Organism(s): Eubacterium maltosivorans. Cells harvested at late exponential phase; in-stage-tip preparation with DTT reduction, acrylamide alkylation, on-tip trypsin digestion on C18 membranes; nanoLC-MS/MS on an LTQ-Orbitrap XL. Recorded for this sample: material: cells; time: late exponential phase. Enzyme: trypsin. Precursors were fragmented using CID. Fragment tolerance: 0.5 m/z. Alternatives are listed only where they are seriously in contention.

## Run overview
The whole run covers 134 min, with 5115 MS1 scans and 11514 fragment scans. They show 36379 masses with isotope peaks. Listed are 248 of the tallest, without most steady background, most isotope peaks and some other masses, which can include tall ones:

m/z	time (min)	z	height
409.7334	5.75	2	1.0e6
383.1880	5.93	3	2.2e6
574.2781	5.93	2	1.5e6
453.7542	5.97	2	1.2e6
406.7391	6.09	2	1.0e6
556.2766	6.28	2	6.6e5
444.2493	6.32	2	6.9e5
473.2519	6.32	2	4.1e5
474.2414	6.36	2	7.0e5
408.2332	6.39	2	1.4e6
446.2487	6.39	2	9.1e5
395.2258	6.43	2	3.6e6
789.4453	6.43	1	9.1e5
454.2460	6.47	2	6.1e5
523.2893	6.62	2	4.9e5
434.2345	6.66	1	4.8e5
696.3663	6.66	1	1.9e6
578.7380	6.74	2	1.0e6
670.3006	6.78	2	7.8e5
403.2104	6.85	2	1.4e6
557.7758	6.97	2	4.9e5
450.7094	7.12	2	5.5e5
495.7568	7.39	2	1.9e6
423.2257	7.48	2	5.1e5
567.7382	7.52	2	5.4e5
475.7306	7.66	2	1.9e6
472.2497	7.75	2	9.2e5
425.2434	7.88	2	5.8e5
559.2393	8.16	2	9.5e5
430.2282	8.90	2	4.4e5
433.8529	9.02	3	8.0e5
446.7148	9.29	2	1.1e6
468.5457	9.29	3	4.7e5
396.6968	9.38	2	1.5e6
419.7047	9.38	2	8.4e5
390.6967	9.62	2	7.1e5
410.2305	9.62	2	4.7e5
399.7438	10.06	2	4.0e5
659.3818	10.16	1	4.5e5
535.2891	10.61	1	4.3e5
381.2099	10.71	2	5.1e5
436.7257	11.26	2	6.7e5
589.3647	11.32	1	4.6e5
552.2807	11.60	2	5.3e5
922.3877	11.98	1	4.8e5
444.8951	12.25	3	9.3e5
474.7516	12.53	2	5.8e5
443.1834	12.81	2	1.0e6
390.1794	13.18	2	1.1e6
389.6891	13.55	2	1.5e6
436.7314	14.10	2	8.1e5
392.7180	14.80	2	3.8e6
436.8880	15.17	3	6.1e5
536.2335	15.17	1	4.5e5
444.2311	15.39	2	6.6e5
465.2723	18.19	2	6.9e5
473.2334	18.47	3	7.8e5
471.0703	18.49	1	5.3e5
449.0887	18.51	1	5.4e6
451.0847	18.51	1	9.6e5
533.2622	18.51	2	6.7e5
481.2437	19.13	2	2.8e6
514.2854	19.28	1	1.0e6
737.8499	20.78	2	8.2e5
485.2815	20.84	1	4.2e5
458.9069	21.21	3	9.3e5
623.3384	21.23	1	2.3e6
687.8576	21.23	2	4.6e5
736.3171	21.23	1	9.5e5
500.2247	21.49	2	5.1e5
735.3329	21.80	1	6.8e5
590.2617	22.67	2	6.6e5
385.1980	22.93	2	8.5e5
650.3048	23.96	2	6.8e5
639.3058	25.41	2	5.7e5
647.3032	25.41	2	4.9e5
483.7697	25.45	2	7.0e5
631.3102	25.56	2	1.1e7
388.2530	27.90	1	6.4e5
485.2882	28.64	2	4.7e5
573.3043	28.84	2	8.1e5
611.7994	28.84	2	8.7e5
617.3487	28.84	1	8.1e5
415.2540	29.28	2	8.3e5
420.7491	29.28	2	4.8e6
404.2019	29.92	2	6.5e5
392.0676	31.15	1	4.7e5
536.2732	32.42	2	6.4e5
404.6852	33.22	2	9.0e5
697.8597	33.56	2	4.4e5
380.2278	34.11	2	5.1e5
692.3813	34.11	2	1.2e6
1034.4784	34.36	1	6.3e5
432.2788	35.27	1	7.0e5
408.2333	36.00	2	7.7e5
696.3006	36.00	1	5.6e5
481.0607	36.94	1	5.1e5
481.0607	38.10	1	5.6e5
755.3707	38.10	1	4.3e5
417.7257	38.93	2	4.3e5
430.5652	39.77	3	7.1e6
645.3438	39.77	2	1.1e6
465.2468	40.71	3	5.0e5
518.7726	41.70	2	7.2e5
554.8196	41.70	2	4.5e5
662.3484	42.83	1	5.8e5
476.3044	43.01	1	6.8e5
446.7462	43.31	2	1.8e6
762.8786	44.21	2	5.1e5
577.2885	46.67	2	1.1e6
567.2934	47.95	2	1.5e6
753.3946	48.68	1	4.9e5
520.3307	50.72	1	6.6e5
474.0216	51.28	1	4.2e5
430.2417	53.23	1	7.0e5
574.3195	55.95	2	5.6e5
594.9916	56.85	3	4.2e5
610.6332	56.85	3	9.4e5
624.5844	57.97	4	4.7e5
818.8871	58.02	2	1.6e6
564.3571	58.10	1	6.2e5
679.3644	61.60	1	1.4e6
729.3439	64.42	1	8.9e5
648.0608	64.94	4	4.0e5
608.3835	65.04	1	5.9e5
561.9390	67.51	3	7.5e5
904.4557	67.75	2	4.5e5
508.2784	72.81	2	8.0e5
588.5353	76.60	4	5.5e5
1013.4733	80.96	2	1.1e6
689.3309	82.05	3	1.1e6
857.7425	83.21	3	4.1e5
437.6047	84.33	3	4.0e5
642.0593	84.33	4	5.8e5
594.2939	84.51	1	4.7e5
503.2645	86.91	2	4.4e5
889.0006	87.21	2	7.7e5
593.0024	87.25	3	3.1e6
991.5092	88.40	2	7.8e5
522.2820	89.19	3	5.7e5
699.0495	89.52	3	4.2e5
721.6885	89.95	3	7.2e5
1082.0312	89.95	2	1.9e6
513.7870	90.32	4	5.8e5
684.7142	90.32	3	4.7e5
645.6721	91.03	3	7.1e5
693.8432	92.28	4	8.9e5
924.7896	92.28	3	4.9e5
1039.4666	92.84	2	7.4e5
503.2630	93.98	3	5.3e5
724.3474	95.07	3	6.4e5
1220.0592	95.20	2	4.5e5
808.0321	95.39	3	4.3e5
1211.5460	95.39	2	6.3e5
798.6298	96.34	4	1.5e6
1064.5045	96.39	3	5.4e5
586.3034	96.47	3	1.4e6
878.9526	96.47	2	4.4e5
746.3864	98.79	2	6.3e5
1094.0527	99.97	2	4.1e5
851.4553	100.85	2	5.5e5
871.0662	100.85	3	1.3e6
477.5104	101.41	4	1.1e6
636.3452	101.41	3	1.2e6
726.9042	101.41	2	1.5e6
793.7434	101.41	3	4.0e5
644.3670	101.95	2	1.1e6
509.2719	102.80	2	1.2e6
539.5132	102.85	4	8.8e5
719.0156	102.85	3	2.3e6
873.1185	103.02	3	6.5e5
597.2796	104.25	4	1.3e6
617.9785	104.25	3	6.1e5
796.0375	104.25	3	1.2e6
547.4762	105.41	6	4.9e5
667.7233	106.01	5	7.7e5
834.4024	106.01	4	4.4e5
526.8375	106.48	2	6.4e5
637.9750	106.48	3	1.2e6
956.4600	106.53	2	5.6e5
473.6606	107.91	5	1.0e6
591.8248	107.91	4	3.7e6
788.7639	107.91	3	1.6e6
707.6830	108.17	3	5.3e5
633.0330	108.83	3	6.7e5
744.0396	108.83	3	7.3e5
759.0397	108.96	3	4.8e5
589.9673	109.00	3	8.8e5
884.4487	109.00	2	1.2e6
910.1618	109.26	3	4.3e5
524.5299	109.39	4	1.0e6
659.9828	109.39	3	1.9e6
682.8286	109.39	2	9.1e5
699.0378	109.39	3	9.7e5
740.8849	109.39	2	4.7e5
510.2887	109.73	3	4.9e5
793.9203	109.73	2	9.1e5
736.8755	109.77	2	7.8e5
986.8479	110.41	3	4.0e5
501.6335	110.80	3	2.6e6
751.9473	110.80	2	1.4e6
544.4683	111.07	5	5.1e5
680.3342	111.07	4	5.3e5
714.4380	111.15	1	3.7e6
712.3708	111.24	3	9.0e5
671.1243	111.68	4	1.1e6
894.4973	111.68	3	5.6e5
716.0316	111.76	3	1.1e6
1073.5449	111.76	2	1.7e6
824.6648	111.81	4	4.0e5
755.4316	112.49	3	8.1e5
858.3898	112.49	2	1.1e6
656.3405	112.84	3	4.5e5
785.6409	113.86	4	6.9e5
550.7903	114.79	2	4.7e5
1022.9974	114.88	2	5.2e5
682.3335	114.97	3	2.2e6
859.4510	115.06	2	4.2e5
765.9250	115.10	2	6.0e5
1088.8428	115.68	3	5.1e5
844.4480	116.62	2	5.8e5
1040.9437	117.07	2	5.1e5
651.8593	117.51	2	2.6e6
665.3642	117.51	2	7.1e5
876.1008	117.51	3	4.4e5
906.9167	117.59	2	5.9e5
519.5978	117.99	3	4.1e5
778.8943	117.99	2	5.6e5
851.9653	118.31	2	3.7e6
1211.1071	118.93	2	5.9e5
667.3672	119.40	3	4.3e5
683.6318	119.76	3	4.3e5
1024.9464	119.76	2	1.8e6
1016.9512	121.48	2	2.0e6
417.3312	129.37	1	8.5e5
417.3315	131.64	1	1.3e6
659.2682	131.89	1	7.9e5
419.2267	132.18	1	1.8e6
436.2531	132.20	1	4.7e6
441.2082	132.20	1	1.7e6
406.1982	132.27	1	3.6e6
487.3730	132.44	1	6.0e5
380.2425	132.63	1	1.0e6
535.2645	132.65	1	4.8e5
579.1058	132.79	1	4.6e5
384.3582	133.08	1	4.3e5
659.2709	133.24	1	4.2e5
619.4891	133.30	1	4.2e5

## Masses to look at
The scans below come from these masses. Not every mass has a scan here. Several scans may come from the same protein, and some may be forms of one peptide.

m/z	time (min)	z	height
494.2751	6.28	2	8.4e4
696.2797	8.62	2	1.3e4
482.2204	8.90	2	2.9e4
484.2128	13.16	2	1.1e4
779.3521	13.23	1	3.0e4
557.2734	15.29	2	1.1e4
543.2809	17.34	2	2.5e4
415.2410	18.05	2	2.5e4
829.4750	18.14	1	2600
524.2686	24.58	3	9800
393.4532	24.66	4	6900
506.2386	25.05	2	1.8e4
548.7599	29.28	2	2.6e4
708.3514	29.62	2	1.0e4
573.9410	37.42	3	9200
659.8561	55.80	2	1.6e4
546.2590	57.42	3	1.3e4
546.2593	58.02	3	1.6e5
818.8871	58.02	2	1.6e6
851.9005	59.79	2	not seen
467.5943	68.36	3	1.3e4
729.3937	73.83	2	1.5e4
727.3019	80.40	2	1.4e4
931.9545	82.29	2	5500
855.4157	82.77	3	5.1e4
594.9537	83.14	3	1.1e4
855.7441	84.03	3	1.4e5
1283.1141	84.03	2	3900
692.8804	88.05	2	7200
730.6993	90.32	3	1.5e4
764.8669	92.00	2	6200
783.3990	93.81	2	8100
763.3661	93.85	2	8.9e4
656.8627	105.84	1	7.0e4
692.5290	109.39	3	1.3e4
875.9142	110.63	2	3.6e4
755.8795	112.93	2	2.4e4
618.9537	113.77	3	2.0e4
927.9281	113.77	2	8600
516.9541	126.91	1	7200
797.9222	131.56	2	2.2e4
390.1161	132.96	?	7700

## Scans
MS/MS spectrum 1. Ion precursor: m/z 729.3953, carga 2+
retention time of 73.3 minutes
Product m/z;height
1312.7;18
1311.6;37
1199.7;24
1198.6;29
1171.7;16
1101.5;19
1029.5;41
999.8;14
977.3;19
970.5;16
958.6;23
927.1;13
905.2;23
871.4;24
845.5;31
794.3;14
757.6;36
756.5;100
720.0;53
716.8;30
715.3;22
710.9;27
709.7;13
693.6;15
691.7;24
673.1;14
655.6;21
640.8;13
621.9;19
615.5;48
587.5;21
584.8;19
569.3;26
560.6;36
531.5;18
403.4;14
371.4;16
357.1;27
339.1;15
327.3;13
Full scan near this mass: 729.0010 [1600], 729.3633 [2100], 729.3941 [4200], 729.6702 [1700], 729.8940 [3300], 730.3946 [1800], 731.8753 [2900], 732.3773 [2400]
Peak assignments: y7 845.5, y8 +L 958.6, y9 +A 1029.5, y11^2+ +AE 615.5, b11 1198.6, b12 +I 1311.6, y3-H2O 371.4, precursor-H2O^2+ 720.0, b11 iso1 1199.7, b12 iso1 1312.7
Proposed peptide: DIAEALEAQKEIK
Est. probability: 0.99

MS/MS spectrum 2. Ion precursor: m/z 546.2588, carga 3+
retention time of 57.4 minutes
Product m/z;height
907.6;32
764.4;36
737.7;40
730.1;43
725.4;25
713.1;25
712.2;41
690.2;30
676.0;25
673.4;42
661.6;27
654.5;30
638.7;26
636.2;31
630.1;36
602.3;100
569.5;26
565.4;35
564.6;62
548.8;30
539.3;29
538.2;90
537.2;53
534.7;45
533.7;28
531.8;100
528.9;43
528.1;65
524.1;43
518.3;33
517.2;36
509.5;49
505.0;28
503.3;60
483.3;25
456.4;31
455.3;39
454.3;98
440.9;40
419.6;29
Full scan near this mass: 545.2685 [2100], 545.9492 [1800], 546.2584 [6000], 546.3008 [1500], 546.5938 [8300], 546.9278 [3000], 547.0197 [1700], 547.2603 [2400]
Peak assignments: y4 509.5, y8 907.6, y8^2+ 454.3, y9^2+ +T 505.0, y10^2+ +E 569.5, b12^2+ 638.7
Proposed peptide: VASIEETPDDAFSQK
Est. probability: 0.90

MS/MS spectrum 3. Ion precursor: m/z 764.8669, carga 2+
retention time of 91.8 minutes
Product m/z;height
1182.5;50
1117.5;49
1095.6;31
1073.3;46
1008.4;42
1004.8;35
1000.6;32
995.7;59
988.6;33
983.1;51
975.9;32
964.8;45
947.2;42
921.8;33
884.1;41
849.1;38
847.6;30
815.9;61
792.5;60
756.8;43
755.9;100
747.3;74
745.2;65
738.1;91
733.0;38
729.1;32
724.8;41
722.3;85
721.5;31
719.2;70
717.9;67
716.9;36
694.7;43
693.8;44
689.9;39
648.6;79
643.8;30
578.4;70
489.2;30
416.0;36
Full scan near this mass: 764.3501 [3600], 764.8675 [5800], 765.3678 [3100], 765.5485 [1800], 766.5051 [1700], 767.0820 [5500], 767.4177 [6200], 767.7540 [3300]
Peak assignments: y5 578.4, y7 +TI 792.5, y10 +SSE 1095.6, y11 +S 1182.5, b4-H2O 416.0, y9 or b10 1008.4, precursor-H2O^2+ 755.9
Proposed peptide: NMTSSSETIGNIFK
Est. probability: 0.90

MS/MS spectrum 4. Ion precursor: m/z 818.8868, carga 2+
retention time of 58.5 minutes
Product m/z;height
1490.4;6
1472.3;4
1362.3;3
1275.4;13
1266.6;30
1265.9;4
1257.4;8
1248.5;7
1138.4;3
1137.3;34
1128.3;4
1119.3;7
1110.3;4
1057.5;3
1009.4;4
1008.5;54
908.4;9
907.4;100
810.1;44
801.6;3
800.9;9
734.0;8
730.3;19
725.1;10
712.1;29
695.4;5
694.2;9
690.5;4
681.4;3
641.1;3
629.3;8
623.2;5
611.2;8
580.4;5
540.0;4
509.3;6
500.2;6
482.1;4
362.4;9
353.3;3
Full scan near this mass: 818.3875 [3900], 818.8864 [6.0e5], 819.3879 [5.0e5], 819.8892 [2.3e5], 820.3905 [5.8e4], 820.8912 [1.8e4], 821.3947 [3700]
Peak assignments: y3 +SQK 362.4, y4 +F 509.3, y5 +A 580.4, y8 +PDD 907.4, y9 +T 1008.5, y10 +E 1137.3, y11 +E 1266.6, y12^2+ +I 690.5, y13^2+ +S 734.0, b5 500.2, b6 +E 629.3, b7 +T 730.3, b10 +PDD 1057.5, b11 +A 1128.3, b12 +F 1275.4, b14 +SQ 1490.4, y11-H2O 1248.5, y12-H2O^2+ 681.4, y13-H2O^2+ 725.1, b4-H2O 353.3, b5-H2O 482.1, b6-H2O 611.2, b7-H2O 712.1, b11-H2O 1110.3, b12-H2O 1257.4, precursor-H2O^2+ 810.1, y8 iso1 908.4, y9 iso1 1009.4, y10 iso1 1138.4
Proposed peptide: VASIEETPDDAFSQK
Est. probability: 0.99

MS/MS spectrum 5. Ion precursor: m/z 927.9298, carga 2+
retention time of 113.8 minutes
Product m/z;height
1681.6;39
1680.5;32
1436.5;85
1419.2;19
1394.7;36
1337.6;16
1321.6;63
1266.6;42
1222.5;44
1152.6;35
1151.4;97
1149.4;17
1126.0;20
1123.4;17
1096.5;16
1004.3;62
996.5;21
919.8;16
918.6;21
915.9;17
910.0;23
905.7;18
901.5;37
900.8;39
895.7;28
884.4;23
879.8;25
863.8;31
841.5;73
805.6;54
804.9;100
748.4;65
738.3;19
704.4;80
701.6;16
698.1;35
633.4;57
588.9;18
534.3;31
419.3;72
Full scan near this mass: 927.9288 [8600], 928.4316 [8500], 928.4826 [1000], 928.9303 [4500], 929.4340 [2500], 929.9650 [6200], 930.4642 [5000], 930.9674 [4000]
Peak assignments: y3 +MIR 419.3, y4 +D 534.3, y5 +V 633.4, y6 +A 704.4, y7 +H 841.5, y8 +Y 1004.3, y10 +DF 1266.6, y11 +A 1337.6, y12 +G 1394.7, y12^2+ 698.1, y13^2+ +T 748.4, y14^2+ +I 804.9, b11 1222.5, b12 +V 1321.6, b13 +D 1436.5, b9-H2O 996.5, b10 or y9 1151.4
Proposed peptide: MDITGADFYHAVDMIR
Est. probability: 0.99

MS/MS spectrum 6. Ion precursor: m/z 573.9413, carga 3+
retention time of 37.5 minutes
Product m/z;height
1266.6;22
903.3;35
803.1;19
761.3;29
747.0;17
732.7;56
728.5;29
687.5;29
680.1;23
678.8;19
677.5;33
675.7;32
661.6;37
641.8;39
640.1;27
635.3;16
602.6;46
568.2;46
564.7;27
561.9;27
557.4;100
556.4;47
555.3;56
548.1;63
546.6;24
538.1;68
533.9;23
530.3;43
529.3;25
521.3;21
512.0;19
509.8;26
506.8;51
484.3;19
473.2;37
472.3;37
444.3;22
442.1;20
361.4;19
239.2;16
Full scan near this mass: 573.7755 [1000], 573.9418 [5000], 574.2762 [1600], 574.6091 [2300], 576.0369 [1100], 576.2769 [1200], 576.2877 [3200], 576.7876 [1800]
Peak assignments: y10^2+ 538.1, y11^2+ +E 602.6, y13^2+ +ME 732.7, b8^2+ 530.3, b2-H2O 239.2, b8-H2O^2+ 521.3, b11-H2O^2+ 641.8, b12-H2O^2+ 677.5, precursor-H2O^3+ 568.2
Proposed peptide: QQMEEERQAAVAMAK
Est. probability: 0.50

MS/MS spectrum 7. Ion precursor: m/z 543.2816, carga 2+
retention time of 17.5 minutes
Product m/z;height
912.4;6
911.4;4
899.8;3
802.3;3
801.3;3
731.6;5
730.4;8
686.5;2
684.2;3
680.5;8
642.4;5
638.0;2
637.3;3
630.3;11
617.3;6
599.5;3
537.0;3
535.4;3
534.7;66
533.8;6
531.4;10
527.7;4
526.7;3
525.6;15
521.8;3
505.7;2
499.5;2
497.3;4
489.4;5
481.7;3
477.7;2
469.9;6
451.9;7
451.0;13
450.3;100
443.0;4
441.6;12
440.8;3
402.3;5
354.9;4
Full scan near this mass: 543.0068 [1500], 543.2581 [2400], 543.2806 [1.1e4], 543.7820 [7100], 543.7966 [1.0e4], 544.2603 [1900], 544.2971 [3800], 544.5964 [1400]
Peak assignments: y3 +QVR 402.3, y4 +E 531.4, y5 +V 630.3, y8^2+ +PAT 450.3, b9 911.4, y8-H2O^2+ 441.6, precursor-H2O^2+ 534.7
Proposed peptide: ADPATVEQVR
Est. probability: 0.99

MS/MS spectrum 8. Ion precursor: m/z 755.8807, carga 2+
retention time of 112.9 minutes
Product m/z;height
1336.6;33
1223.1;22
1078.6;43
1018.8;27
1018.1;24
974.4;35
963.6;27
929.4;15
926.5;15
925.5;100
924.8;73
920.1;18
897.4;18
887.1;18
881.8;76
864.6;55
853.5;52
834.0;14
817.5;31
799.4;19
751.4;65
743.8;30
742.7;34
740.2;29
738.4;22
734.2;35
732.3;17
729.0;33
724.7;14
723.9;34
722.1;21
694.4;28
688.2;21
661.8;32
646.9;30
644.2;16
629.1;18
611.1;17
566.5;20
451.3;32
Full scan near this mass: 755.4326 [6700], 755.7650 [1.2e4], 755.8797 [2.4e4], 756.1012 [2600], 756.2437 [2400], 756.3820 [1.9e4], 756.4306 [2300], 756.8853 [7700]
Peak assignments: y3 +YIR 451.3, y4 +D 566.5, y5 +Q 694.4, y6 +G 751.4, y7 +I 864.6, y8 +V 963.6, y9 +D 1078.6, y11^2+ +ML 661.8, b8 817.5, b12 1336.6, b8-H2O 799.4
Proposed peptide: TSMLDVIGQDYIR
Est. probability: 0.99

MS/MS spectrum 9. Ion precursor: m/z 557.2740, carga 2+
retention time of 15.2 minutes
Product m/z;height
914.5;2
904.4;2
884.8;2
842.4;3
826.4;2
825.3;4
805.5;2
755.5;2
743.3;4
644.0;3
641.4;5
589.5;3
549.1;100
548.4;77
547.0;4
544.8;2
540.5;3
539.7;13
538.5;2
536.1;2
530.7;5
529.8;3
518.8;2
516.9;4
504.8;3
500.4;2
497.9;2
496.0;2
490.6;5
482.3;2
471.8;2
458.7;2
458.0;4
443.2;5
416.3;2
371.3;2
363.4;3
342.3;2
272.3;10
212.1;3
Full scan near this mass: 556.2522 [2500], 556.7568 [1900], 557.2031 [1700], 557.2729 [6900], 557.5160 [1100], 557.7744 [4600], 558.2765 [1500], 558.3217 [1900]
Peak assignments: y2 +PR 272.3, y3 +V 371.3, y7^2+ 458.0, b4 443.2, b6 +YH 743.3, b7 +V 842.4, b7-NH3 825.3, precursor-H2O^2+ 548.4, b7-NH3 iso1 826.4
Proposed peptide: QADQYHVPR
Est. probability: 0.85

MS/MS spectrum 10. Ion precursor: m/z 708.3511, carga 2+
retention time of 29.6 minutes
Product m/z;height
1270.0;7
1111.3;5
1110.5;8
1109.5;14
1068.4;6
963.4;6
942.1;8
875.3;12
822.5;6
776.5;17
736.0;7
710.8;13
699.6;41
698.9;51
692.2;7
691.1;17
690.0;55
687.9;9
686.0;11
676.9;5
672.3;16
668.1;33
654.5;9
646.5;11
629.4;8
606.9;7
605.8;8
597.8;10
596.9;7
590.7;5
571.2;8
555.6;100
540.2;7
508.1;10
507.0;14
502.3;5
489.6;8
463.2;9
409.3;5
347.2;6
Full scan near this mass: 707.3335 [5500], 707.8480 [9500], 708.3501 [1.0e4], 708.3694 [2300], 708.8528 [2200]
Peak assignments: y3 +TVK 347.2, y7 776.5, y8 +V 875.3, y9^2+ +H 507.0, y10 +P 1109.5, y10^2+ 555.6, y11^2+ +T 605.8, b5 540.2, b10 1068.4, y5-NH3 502.3, y6-H2O 629.4, y11-H2O^2+ 596.9, precursor-H2O^2+ 698.9, precursor-NH3^2+ 699.6, y10 iso1 1110.5
Proposed peptide: GFTPHVEQGDTVK at M+1
Est. probability: 0.99

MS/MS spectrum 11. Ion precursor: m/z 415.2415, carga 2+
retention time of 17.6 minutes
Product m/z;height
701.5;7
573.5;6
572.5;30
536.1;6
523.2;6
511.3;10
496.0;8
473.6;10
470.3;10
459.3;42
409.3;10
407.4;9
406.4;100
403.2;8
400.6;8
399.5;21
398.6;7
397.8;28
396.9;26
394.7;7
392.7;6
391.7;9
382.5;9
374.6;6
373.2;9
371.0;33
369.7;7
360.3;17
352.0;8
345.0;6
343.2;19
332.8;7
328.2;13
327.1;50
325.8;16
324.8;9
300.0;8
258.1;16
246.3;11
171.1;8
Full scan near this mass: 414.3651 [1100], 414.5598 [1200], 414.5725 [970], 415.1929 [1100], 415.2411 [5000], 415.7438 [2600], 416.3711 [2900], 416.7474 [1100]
Peak assignments: y2 +VK 246.3, y3 +N 360.3, y4 +V 459.3, y5 +I 572.5, y6 +E 701.5, b3 +AGE 258.1, b5 +IV 470.3, y3-NH3 or a4 343.2, precursor-H2O^2+ 406.4, y5 iso1 573.5
Proposed peptide: AGEIVNVK
Est. probability: 0.99

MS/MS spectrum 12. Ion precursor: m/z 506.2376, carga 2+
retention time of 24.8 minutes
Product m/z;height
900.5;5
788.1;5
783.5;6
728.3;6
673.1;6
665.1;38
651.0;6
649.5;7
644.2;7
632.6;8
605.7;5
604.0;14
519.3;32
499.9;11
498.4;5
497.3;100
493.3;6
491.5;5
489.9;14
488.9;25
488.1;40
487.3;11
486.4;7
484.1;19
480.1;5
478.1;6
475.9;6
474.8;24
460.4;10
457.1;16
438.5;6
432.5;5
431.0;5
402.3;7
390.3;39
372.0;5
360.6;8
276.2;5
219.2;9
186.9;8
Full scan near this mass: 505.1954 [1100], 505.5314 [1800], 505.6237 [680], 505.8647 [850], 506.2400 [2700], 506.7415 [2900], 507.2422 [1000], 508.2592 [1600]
Peak assignments: y2 +TR 276.2, y3 +N 390.3, y4 +E 519.3, y5 +L 632.6, b4 493.3, precursor-H2O^2+ 497.3
Proposed peptide: EYSLENTR
Est. probability: 0.98

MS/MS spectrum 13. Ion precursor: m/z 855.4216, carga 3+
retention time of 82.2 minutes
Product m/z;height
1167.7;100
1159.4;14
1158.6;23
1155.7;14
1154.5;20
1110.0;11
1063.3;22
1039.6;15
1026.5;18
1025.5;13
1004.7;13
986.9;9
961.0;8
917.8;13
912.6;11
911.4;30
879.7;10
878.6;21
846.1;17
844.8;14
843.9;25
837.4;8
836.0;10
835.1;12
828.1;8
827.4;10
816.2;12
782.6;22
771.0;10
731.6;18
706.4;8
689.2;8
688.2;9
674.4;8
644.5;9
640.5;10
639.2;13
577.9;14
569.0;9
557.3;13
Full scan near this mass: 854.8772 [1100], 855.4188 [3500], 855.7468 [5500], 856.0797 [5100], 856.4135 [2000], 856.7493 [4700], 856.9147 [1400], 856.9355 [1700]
Peak assignments: y5 557.3, y6 +S 644.5, y7 +S 731.6, y8 +F 878.6, y9 +F 1025.5, y15^2+ 827.4, b6 640.5, b8 +AA 782.6, b9 +E 911.4, b10 +K 1039.6, b16^2+ 843.9, b17^2+ +F 917.8, b18^2+ +S 961.0, b19^2+ +S 1004.7, b21^2+ +PI 1110.0, b16-H2O^2+ 835.1, y10 or y21^2+ 1154.5, y8 iso1 879.7
Proposed peptide: AGERPEAAEKNGTVEFFSSPIDGR
Est. probability: 0.99

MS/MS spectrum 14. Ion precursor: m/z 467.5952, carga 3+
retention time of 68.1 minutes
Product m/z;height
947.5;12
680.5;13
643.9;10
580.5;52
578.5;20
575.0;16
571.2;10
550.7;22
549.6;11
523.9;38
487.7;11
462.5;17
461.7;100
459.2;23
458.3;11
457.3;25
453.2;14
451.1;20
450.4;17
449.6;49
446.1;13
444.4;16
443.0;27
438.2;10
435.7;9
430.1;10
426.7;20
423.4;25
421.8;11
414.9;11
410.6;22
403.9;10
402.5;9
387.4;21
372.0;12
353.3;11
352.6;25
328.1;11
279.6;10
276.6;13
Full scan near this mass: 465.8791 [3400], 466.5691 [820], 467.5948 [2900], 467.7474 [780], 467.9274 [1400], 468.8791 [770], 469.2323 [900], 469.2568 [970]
Peak assignments: none made
Proposed peptide: not identified

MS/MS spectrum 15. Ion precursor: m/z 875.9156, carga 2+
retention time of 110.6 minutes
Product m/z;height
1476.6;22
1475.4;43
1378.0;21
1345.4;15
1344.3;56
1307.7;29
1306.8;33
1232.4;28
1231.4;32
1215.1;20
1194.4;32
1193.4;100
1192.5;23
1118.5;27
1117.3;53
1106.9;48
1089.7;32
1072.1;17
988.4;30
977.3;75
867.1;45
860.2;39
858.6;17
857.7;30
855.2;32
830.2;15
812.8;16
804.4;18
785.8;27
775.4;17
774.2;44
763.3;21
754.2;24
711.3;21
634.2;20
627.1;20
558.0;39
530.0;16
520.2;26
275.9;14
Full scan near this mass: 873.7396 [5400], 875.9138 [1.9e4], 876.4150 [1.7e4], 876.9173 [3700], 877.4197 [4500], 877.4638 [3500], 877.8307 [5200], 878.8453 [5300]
Peak assignments: y2 +EK 275.9, y4 +LM 520.2, y5 +N 634.2, y6 +E 763.3, y8 +VD 977.3, y10 +SE 1193.4, y13^2+ +EAL 754.2, b5 558.0, b7 +SE 774.2, b9 +VD 988.4, b10 +E 1117.3, b11 +N 1231.4, b12 +L 1344.3, b13 +M 1475.4, b6-H2O 627.1, b8-H2O 855.2, a5 530.0, precursor-H2O^2+ 867.1, b7 iso1 775.4, b10 iso1 1118.5, y10 iso1 1194.4, b11 iso1 1232.4, b12 iso1 1345.4
Proposed peptide: MLEALSEVDENLMEK
Est. probability: 0.99

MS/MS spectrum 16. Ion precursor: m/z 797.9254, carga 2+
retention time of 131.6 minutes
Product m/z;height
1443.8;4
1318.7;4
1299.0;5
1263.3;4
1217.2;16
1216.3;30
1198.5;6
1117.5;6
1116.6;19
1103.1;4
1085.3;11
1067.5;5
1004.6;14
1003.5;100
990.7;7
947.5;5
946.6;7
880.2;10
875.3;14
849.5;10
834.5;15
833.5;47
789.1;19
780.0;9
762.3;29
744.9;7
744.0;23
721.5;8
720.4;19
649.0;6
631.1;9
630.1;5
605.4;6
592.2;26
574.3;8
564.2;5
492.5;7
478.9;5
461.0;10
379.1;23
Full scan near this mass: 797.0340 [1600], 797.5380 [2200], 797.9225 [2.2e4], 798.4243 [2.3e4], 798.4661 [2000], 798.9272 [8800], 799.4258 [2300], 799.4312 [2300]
Peak assignments: y3 +TMK 379.1, y5 +LL 605.4, y6 +D 720.4, y7 +I 833.5, y8 +I 946.6, y9 +G 1003.5, y10 +I 1116.6, b4 478.9, b5 +I 592.2, b6 +G 649.0, b7 +I 762.3, b8 +I 875.3, b11 +DLL 1216.3, b4-H2O 461.0, b5-H2O 574.3, b6-H2O 631.1, b11-H2O 1198.5, a5 564.2, precursor-H2O^2+ 789.1, y6 iso1 721.5, y7 iso1 834.5, y8 iso1 947.5, y9 iso1 1004.6, y10 iso1 1117.5, b11 iso1 1217.2
Proposed peptide: ESDFIGIIDLLTMK
Est. probability: 0.99

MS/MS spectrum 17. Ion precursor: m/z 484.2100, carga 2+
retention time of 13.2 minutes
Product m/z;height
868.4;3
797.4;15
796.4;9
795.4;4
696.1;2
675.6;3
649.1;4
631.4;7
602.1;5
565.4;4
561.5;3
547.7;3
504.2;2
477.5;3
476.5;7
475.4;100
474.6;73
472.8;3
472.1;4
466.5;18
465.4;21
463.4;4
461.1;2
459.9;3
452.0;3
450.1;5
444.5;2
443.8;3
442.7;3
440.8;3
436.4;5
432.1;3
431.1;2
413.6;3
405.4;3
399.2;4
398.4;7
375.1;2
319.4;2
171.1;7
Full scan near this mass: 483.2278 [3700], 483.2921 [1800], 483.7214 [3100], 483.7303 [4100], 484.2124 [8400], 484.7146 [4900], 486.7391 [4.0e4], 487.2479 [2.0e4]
Peak assignments: none made
Proposed peptide: no peptide assigned

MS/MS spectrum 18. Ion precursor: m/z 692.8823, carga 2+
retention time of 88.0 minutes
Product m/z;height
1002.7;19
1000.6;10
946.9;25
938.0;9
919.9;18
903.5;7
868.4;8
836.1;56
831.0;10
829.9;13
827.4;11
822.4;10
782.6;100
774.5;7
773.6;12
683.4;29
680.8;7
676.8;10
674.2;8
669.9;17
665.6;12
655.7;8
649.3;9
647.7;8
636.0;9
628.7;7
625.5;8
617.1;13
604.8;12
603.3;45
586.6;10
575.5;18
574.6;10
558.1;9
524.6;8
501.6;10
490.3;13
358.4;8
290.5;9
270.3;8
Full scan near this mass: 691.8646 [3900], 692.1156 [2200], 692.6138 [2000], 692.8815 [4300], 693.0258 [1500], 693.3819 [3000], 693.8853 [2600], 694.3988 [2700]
Peak assignments: y2 +DR 290.5, y6 628.7, y8 +PG 782.6, y10 +GY 1002.7, b3 +VLG 270.3, b6 +LGY 603.3, a6 575.5
Proposed peptide: VLGLGYPGGPAIDR
Est. probability: 0.90

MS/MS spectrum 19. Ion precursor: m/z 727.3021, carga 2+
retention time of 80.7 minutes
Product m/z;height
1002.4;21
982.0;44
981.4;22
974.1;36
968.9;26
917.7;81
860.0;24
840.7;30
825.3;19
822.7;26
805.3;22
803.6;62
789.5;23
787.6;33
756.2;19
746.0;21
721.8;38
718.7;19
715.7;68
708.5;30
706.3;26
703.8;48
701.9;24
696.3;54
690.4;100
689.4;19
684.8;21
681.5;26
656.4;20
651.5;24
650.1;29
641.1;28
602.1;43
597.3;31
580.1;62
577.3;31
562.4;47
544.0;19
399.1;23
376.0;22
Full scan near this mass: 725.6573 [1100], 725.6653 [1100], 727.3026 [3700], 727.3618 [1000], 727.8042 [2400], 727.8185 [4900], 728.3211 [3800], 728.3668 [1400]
Peak assignments: b8-H2O 805.3
Proposed peptide: GDATTDM(+15.99)DVVEIDG
Est. probability: 0.60

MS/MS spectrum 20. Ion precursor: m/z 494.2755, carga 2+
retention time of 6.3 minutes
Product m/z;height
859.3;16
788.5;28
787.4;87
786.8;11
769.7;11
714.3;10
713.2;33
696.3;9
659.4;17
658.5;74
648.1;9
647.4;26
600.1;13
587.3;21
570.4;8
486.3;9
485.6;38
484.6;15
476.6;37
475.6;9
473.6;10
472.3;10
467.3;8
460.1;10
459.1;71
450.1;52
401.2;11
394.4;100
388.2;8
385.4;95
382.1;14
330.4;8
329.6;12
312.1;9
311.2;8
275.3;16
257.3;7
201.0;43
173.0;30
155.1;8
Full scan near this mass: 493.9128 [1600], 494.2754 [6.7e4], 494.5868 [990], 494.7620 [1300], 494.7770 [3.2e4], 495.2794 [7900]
Peak assignments: y2 +KK 275.3, y3 +L 388.2, y4 +A 459.1, y5 +Q 587.3, y6 +A 658.5, y6^2+ 329.6, y7 +E 787.4, y7^2+ 394.4, b2 +AE 201.0, b4 +EA 401.2, b6 +QA 600.1, b7 +L 713.2, y2-H2O 257.3, b3-H2O 312.1, b7-NH3 696.3, a2 173.0, precursor-H2O^2+ 485.6, y4 iso1 460.1, y6 iso1 659.4, b7 iso1 714.3, y7 iso1 788.5
Proposed peptide: AEEAQALKK
Est. probability: 0.99

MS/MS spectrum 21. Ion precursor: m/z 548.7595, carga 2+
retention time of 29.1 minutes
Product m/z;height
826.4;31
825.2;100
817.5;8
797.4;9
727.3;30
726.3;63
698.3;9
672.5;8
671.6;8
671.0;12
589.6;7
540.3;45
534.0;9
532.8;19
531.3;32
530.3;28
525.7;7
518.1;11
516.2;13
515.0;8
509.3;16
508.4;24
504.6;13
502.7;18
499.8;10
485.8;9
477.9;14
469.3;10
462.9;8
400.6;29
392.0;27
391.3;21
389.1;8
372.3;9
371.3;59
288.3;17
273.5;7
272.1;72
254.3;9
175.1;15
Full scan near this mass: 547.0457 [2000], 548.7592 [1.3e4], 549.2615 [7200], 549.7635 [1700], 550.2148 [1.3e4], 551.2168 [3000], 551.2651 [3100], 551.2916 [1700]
Compared with scan 9, the neutral mass is about 17.03 Da lighter. The peaks in common include that scan's y2 and y3. Moved by the same mass: that scan's b6 to 726.3, b7 to 825.2.
Peak assignments: y1 +R 175.1, y2 +P 272.1, y3 +V 371.3, y4 +H 508.4, y5 +Y 671.6, b6 726.3, b7 +V 825.2, a6 698.3, y3 iso1 372.3, b6 iso1 727.3, b7 iso1 826.4
Proposed peptide: (-17.03)-QADQYHVPR
Est. probability: 0.95

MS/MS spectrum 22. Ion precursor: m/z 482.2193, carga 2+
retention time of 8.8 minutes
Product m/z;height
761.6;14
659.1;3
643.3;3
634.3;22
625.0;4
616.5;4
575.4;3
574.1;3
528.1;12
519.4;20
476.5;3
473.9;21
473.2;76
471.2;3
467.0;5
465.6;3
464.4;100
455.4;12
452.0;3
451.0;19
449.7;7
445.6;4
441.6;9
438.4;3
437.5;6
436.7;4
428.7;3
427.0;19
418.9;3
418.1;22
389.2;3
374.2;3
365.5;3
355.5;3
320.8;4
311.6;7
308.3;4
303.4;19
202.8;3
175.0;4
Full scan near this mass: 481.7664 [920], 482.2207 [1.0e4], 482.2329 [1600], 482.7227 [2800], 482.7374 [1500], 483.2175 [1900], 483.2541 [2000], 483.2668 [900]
Peak assignments: y1 +R 175.0, y2 +Q 303.4, y3 +D 418.1, y4 +T 519.4, y5 +D 634.3, y5-H2O 616.5, b5-H2O 528.1, b6-H2O 643.3, precursor-H2O^2+ 473.2
Proposed peptide: ESLDTDQR
Est. probability: 0.99

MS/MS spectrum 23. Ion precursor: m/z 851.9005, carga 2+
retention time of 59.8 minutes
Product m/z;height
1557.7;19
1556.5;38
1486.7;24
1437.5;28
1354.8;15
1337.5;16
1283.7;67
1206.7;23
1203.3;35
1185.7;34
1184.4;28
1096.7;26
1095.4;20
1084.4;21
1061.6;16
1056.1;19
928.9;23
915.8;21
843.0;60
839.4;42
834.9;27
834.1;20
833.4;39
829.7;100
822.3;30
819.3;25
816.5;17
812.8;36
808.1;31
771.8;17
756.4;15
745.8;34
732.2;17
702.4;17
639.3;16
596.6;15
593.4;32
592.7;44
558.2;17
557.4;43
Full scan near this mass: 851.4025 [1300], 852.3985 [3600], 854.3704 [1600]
Peak assignments: y11 1203.3, y13^2+ +ME 732.2, b10 1184.4, b10^2+ 592.7, b14 1556.5, b9-H2O 1095.4, b12-NH3 1337.5, precursor-H2O^2+ 843.0, b14 iso1 1557.7
Proposed peptide: (-17.03)-QQMEEERQAAVAMAK
Est. probability: 0.70

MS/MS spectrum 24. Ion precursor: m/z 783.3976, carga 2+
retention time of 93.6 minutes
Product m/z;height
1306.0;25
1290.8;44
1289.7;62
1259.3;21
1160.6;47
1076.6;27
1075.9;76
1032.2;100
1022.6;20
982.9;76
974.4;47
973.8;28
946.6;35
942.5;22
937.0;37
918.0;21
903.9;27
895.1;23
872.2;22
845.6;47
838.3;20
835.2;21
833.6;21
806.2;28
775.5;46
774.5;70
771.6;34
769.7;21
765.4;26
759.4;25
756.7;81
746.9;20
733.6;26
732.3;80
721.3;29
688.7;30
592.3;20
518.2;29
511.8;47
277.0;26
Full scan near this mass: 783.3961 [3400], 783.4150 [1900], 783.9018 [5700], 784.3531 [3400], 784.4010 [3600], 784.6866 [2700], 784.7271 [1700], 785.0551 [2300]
Peak assignments: y4 518.2, y6 +TI 732.3, y7 +I 845.6, y8 +E 974.4, y10 +GE 1160.6, y11 +E 1289.7, b2 +YL 277.0, b5 +EGE 592.3, b6 +E 721.3, precursor-H2O^2+ 774.5, y11 iso1 1290.8
Proposed peptide: YLEGEEITIEEIK
Est. probability: 0.99

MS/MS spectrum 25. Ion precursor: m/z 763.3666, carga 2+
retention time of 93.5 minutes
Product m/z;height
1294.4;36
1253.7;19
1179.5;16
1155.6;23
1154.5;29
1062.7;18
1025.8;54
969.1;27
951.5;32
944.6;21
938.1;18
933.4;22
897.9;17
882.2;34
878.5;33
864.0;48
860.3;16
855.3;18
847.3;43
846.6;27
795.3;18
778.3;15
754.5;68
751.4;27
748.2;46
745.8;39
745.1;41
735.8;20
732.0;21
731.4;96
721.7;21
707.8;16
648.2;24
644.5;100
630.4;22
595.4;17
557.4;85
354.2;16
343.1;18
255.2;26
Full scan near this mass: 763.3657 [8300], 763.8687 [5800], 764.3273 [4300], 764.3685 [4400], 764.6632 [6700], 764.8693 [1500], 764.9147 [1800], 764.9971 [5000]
Relative to scan 13, this peptide measures about 1038.52 Da lighter. Recurring here: that scan's y5, y6, y7, y8 and y9.
Peak assignments: y5 557.4, y6 +S 644.5, y7 +S 731.4, y8 +F 878.5, y9 +F 1025.8, y10 +E 1154.5, y11 +V 1253.7, b6 648.2, b7 +F 795.3, b8 +S 882.2, b11 +SPI 1179.5, b12 +D 1294.4, y8-H2O 860.3, b3-H2O 255.2, b4-H2O 354.2, b6-H2O 630.4, b7-NH3 778.3, b9-H2O 951.5, precursor-H2O^2+ 754.5, y10 iso1 1155.6
Proposed peptide: NGTVEFFSSPIDGR
Est. probability: 0.99

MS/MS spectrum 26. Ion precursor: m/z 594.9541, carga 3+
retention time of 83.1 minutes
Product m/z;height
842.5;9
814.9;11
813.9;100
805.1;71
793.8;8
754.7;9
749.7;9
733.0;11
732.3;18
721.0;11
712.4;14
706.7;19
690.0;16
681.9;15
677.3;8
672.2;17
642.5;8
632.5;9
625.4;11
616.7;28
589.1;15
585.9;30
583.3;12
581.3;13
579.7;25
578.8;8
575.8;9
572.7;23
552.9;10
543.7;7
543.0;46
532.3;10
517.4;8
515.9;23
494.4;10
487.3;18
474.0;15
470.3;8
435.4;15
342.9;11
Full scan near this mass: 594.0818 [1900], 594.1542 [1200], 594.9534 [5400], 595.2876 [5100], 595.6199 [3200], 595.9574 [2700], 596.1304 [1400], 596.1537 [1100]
Peak assignments: y7^2+ 435.4, y10^2+ +QFS 616.7, y11^2+ +M 681.9, y13^2+ +YT 813.9, y13^3+ 543.0, b11^2+ 672.2, b12^2+ +P 721.0, y13-H2O^2+ 805.1, b9-H2O^2+ 517.4, y6 or y12^2+ 732.3, precursor-H2O^3+ 589.1
Proposed peptide: GVYTMQFSHYEPVPK
Est. probability: 0.70

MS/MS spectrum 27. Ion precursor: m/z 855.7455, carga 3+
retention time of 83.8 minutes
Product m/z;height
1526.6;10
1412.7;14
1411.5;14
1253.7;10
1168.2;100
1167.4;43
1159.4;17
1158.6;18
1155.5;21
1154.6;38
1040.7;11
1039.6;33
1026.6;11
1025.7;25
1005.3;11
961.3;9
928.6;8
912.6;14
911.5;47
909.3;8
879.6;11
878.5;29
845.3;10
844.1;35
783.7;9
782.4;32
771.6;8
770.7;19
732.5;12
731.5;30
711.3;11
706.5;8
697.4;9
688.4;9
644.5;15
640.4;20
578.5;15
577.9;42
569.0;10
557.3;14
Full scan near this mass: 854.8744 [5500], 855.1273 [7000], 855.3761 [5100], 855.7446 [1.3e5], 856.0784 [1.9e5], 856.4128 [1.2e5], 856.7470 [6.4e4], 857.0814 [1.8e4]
Relative to scan 13, this peptide measures about 0.97 Da heavier. The peaks in common include scan 13's b10, b16^2+, b18^2+, y5, y6, y7, y8 and y9.
Peak assignments: y5 557.3, y6 +S 644.5, y7 +S 731.5, y8 +F 878.5, y9 +F 1025.7, y11 +VE 1253.7, y14 +N(+0.98)GT 1526.6, b6 640.4, b7 +A 711.3, b8 +A 782.4, b9 +E 911.5, b10 +K 1039.6, b16^2+ 844.1, b18^2+ +FS 961.3, b19^2+ +S 1005.3, b22^2+ +PID 1167.4, b22-H2O^2+ 1158.6, b11^2+ or y10^2+ 577.9, y13^2+ or b14^2+ 706.5, y10 or b11 1154.6, y13 or b14 1411.5, y7 iso1 732.5, y8 iso1 879.6, b9 iso1 912.6, y9 iso1 1026.6, b10 iso1 1040.7
Proposed peptide: AGERPEAAEKN(+0.98)GTVEFFSSPIDGR
Est. probability: 0.90

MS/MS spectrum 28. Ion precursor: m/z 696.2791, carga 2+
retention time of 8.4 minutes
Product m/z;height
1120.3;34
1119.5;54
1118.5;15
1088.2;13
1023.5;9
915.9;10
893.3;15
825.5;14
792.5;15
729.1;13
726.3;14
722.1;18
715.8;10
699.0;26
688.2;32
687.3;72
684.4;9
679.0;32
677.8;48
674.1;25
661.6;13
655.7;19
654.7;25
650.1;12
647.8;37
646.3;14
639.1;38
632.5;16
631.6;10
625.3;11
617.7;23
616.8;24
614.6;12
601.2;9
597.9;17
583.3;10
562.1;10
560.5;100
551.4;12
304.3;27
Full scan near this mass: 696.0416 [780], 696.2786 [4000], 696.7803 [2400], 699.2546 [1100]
Peak assignments: y2 +ER 304.3, y6 792.5, y7 +T 893.3, y9 +PE 1119.5, y9^2+ 560.5, b6-NH3 583.3, precursor-H2O^2+ 687.3, y9 iso1 1120.3
Proposed peptide: GTNPETDEEDER
Est. probability: 0.90

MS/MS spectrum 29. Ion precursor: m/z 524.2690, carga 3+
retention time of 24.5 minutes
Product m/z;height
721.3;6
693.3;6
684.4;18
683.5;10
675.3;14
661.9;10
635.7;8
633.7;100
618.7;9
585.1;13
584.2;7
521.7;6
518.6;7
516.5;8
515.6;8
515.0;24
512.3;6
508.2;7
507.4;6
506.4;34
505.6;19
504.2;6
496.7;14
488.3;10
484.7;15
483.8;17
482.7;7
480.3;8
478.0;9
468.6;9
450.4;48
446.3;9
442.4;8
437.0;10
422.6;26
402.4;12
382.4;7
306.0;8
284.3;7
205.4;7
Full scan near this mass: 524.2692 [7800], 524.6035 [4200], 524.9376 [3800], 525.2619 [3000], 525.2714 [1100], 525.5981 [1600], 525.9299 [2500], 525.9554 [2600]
Peak assignments: y5 618.7, y6 +G 675.3, y10^2+ 585.1, y11^2+ +P 633.7, y12^2+ +T 684.4, y13^3+ +F 505.6, a5 512.3, y3 or y7^2+ 402.4, precursor-H2O^3+ 518.6
Proposed peptide: GFTPHVEQGDTVKR
Est. probability: 0.90

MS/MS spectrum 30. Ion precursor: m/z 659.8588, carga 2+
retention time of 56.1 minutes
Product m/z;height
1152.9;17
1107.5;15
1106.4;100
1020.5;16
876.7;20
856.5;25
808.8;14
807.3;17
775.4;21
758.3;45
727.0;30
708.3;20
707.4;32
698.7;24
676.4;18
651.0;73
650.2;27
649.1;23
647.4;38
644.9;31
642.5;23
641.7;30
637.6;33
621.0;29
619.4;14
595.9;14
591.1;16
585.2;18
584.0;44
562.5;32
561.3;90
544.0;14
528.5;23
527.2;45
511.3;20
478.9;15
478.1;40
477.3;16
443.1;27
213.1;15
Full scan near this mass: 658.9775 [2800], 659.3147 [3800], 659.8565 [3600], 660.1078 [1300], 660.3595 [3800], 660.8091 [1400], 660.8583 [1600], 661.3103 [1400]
Peak assignments: y5 561.3, y7 +TI 775.4, y10 +DDT 1106.4, b2 +VI 213.1, b4 +DD 443.1, b7 +TTI 758.3, precursor-H2O^2+ 651.0, y5 iso1 562.5, y10 iso1 1107.5
Proposed peptide: VIDDTTITIAEK
Est. probability: 0.90

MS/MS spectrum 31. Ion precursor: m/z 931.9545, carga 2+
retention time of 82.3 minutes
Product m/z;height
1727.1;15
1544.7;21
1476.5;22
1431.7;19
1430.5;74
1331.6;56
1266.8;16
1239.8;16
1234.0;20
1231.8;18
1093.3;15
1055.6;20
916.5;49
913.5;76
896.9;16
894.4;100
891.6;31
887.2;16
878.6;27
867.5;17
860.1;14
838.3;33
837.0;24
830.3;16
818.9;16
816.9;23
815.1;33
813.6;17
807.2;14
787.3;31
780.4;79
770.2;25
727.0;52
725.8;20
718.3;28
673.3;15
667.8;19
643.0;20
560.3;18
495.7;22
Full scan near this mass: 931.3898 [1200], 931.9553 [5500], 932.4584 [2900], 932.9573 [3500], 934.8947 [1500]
Peak assignments: y10 1093.3, y16^2+ 818.9, b8 770.2, b13 1331.6, b14 +V 1430.5, b15^2+ +E 780.4, b16^2+ +I 837.0, b17^2+ +D 894.4, b14 iso1 1431.7
Proposed peptide: ILAKGDATTDMDVVEIDG
Est. probability: 0.90

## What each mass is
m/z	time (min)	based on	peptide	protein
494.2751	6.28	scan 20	AEEAQALKK	rplI
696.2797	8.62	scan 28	GTNPETDEEDER	fusA
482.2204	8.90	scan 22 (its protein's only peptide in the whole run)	ESLDTDQR	secF (rests on one peptide)
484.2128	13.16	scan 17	unlabelled	-
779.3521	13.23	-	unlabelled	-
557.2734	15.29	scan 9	QADQYHVPR	fusA
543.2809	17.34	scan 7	ADPATVEQVR	ABC transporter permease (A0A4P9C959)
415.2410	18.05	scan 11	AGEIVNVK	rplI
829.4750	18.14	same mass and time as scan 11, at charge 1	AGEIVNVK	rplI
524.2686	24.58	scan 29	GFTPHVEQGDTVKR	PTS glucose transporter subunit IIA (A0A4P9CF28)
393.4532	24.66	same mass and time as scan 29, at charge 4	GFTPHVEQGDTVKR	PTS glucose transporter subunit IIA (A0A4P9CF28)
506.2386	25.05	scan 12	EYSLENTR	fusA
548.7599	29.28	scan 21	(-17.03)-QADQYHVPR	fusA
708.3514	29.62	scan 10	GFTPHVEQGDTVK at M+1	PTS glucose transporter subunit IIA (A0A4P9CF28)
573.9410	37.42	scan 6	QQMEEERQAAVAMAK (uncertain)	rplI, if the peptide is right
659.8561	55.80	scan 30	VIDDTTITIAEK	rplI
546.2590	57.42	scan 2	VASIEETPDDAFSQK	PTS glucose transporter subunit IIA (A0A4P9CF28)
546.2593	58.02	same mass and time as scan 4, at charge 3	VASIEETPDDAFSQK	PTS glucose transporter subunit IIA (A0A4P9CF28)
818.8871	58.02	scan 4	VASIEETPDDAFSQK	PTS glucose transporter subunit IIA (A0A4P9CF28)
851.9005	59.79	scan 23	(-17.03)-QQMEEERQAAVAMAK (uncertain)	rplI, if the peptide is right
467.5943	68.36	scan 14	unlabelled	-
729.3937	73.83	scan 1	DIAEALEAQKEIK	rplI
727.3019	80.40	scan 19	GDATTDM(+15.99)DVVEIDG (uncertain)	PTS glucose transporter subunit IIA (A0A4P9CF28), if the peptide is right
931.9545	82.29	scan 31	ILAKGDATTDMDVVEIDG	PTS glucose transporter subunit IIA (A0A4P9CF28)
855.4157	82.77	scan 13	AGERPEAAEKNGTVEFFSSPIDGR	PTS glucose transporter subunit IIA (A0A4P9CF28)
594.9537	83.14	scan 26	GVYTMQFSHYEPVPK (uncertain)	fusA, if the peptide is right
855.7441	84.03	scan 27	AGERPEAAEKN(+0.98)GTVEFFSSPIDGR	PTS glucose transporter subunit IIA (A0A4P9CF28)
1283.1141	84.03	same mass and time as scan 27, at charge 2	AGERPEAAEKN(+0.98)GTVEFFSSPIDGR	PTS glucose transporter subunit IIA (A0A4P9CF28)
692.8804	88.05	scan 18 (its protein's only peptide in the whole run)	VLGLGYPGGPAIDR	tsaD (rests on one peptide)
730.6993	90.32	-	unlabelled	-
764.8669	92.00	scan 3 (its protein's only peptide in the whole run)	NMTSSSETIGNIFK	Uncharacterized protein (A0A4V1GLV0) (rests on one peptide)
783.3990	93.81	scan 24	YLEGEEITIEEIK	fusA
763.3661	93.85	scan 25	NGTVEFFSSPIDGR	PTS glucose transporter subunit IIA (A0A4P9CF28)
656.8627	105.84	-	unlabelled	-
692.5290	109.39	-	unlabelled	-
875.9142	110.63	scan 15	MLEALSEVDENLMEK	fusA
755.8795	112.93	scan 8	TSMLDVIGQDYIR	ABC transporter permease (A0A4P9C959)
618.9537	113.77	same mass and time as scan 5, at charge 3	MDITGADFYHAVDMIR	fusA
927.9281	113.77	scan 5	MDITGADFYHAVDMIR	fusA
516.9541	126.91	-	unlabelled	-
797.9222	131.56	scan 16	ESDFIGIIDLLTMK	fusA
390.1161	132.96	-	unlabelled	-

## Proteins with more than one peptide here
- Scans 1, 11, 20 and 30: 4 peptides of Large ribosomal subunit protein bL9 (rplI, A0A4V1GM67). These scans cover residues 15-22, 47-55, 71-82 and 97-109 of its 149 residues. Scans 6 and 23 may belong here too.
- Scans 2, 4, 10, 13, 25, 27, 29 and 31: 6 peptides of PTS glucose transporter subunit IIA (CPZ25_020425, A0A4P9CF28). These scans cover residues 581-619, 677-690 and 726-743 of its 743 residues. Scan 19 may belong here too.
- Scans 5, 9, 12, 15, 16, 21, 24 and 28: 7 peptides of Elongation factor G (fusA, A0A4P9C8N5). These scans cover residues 4-11, 122-130, 137-152, 169-182, 214-241 and 289-300 of its 691 residues. Scan 26 may belong here too.
- Scans 7 and 8: 2 peptides of ABC transporter permease (CPZ25_008145, A0A4P9C959). These scans cover residues 43-52 and 194-206 of its 310 residues.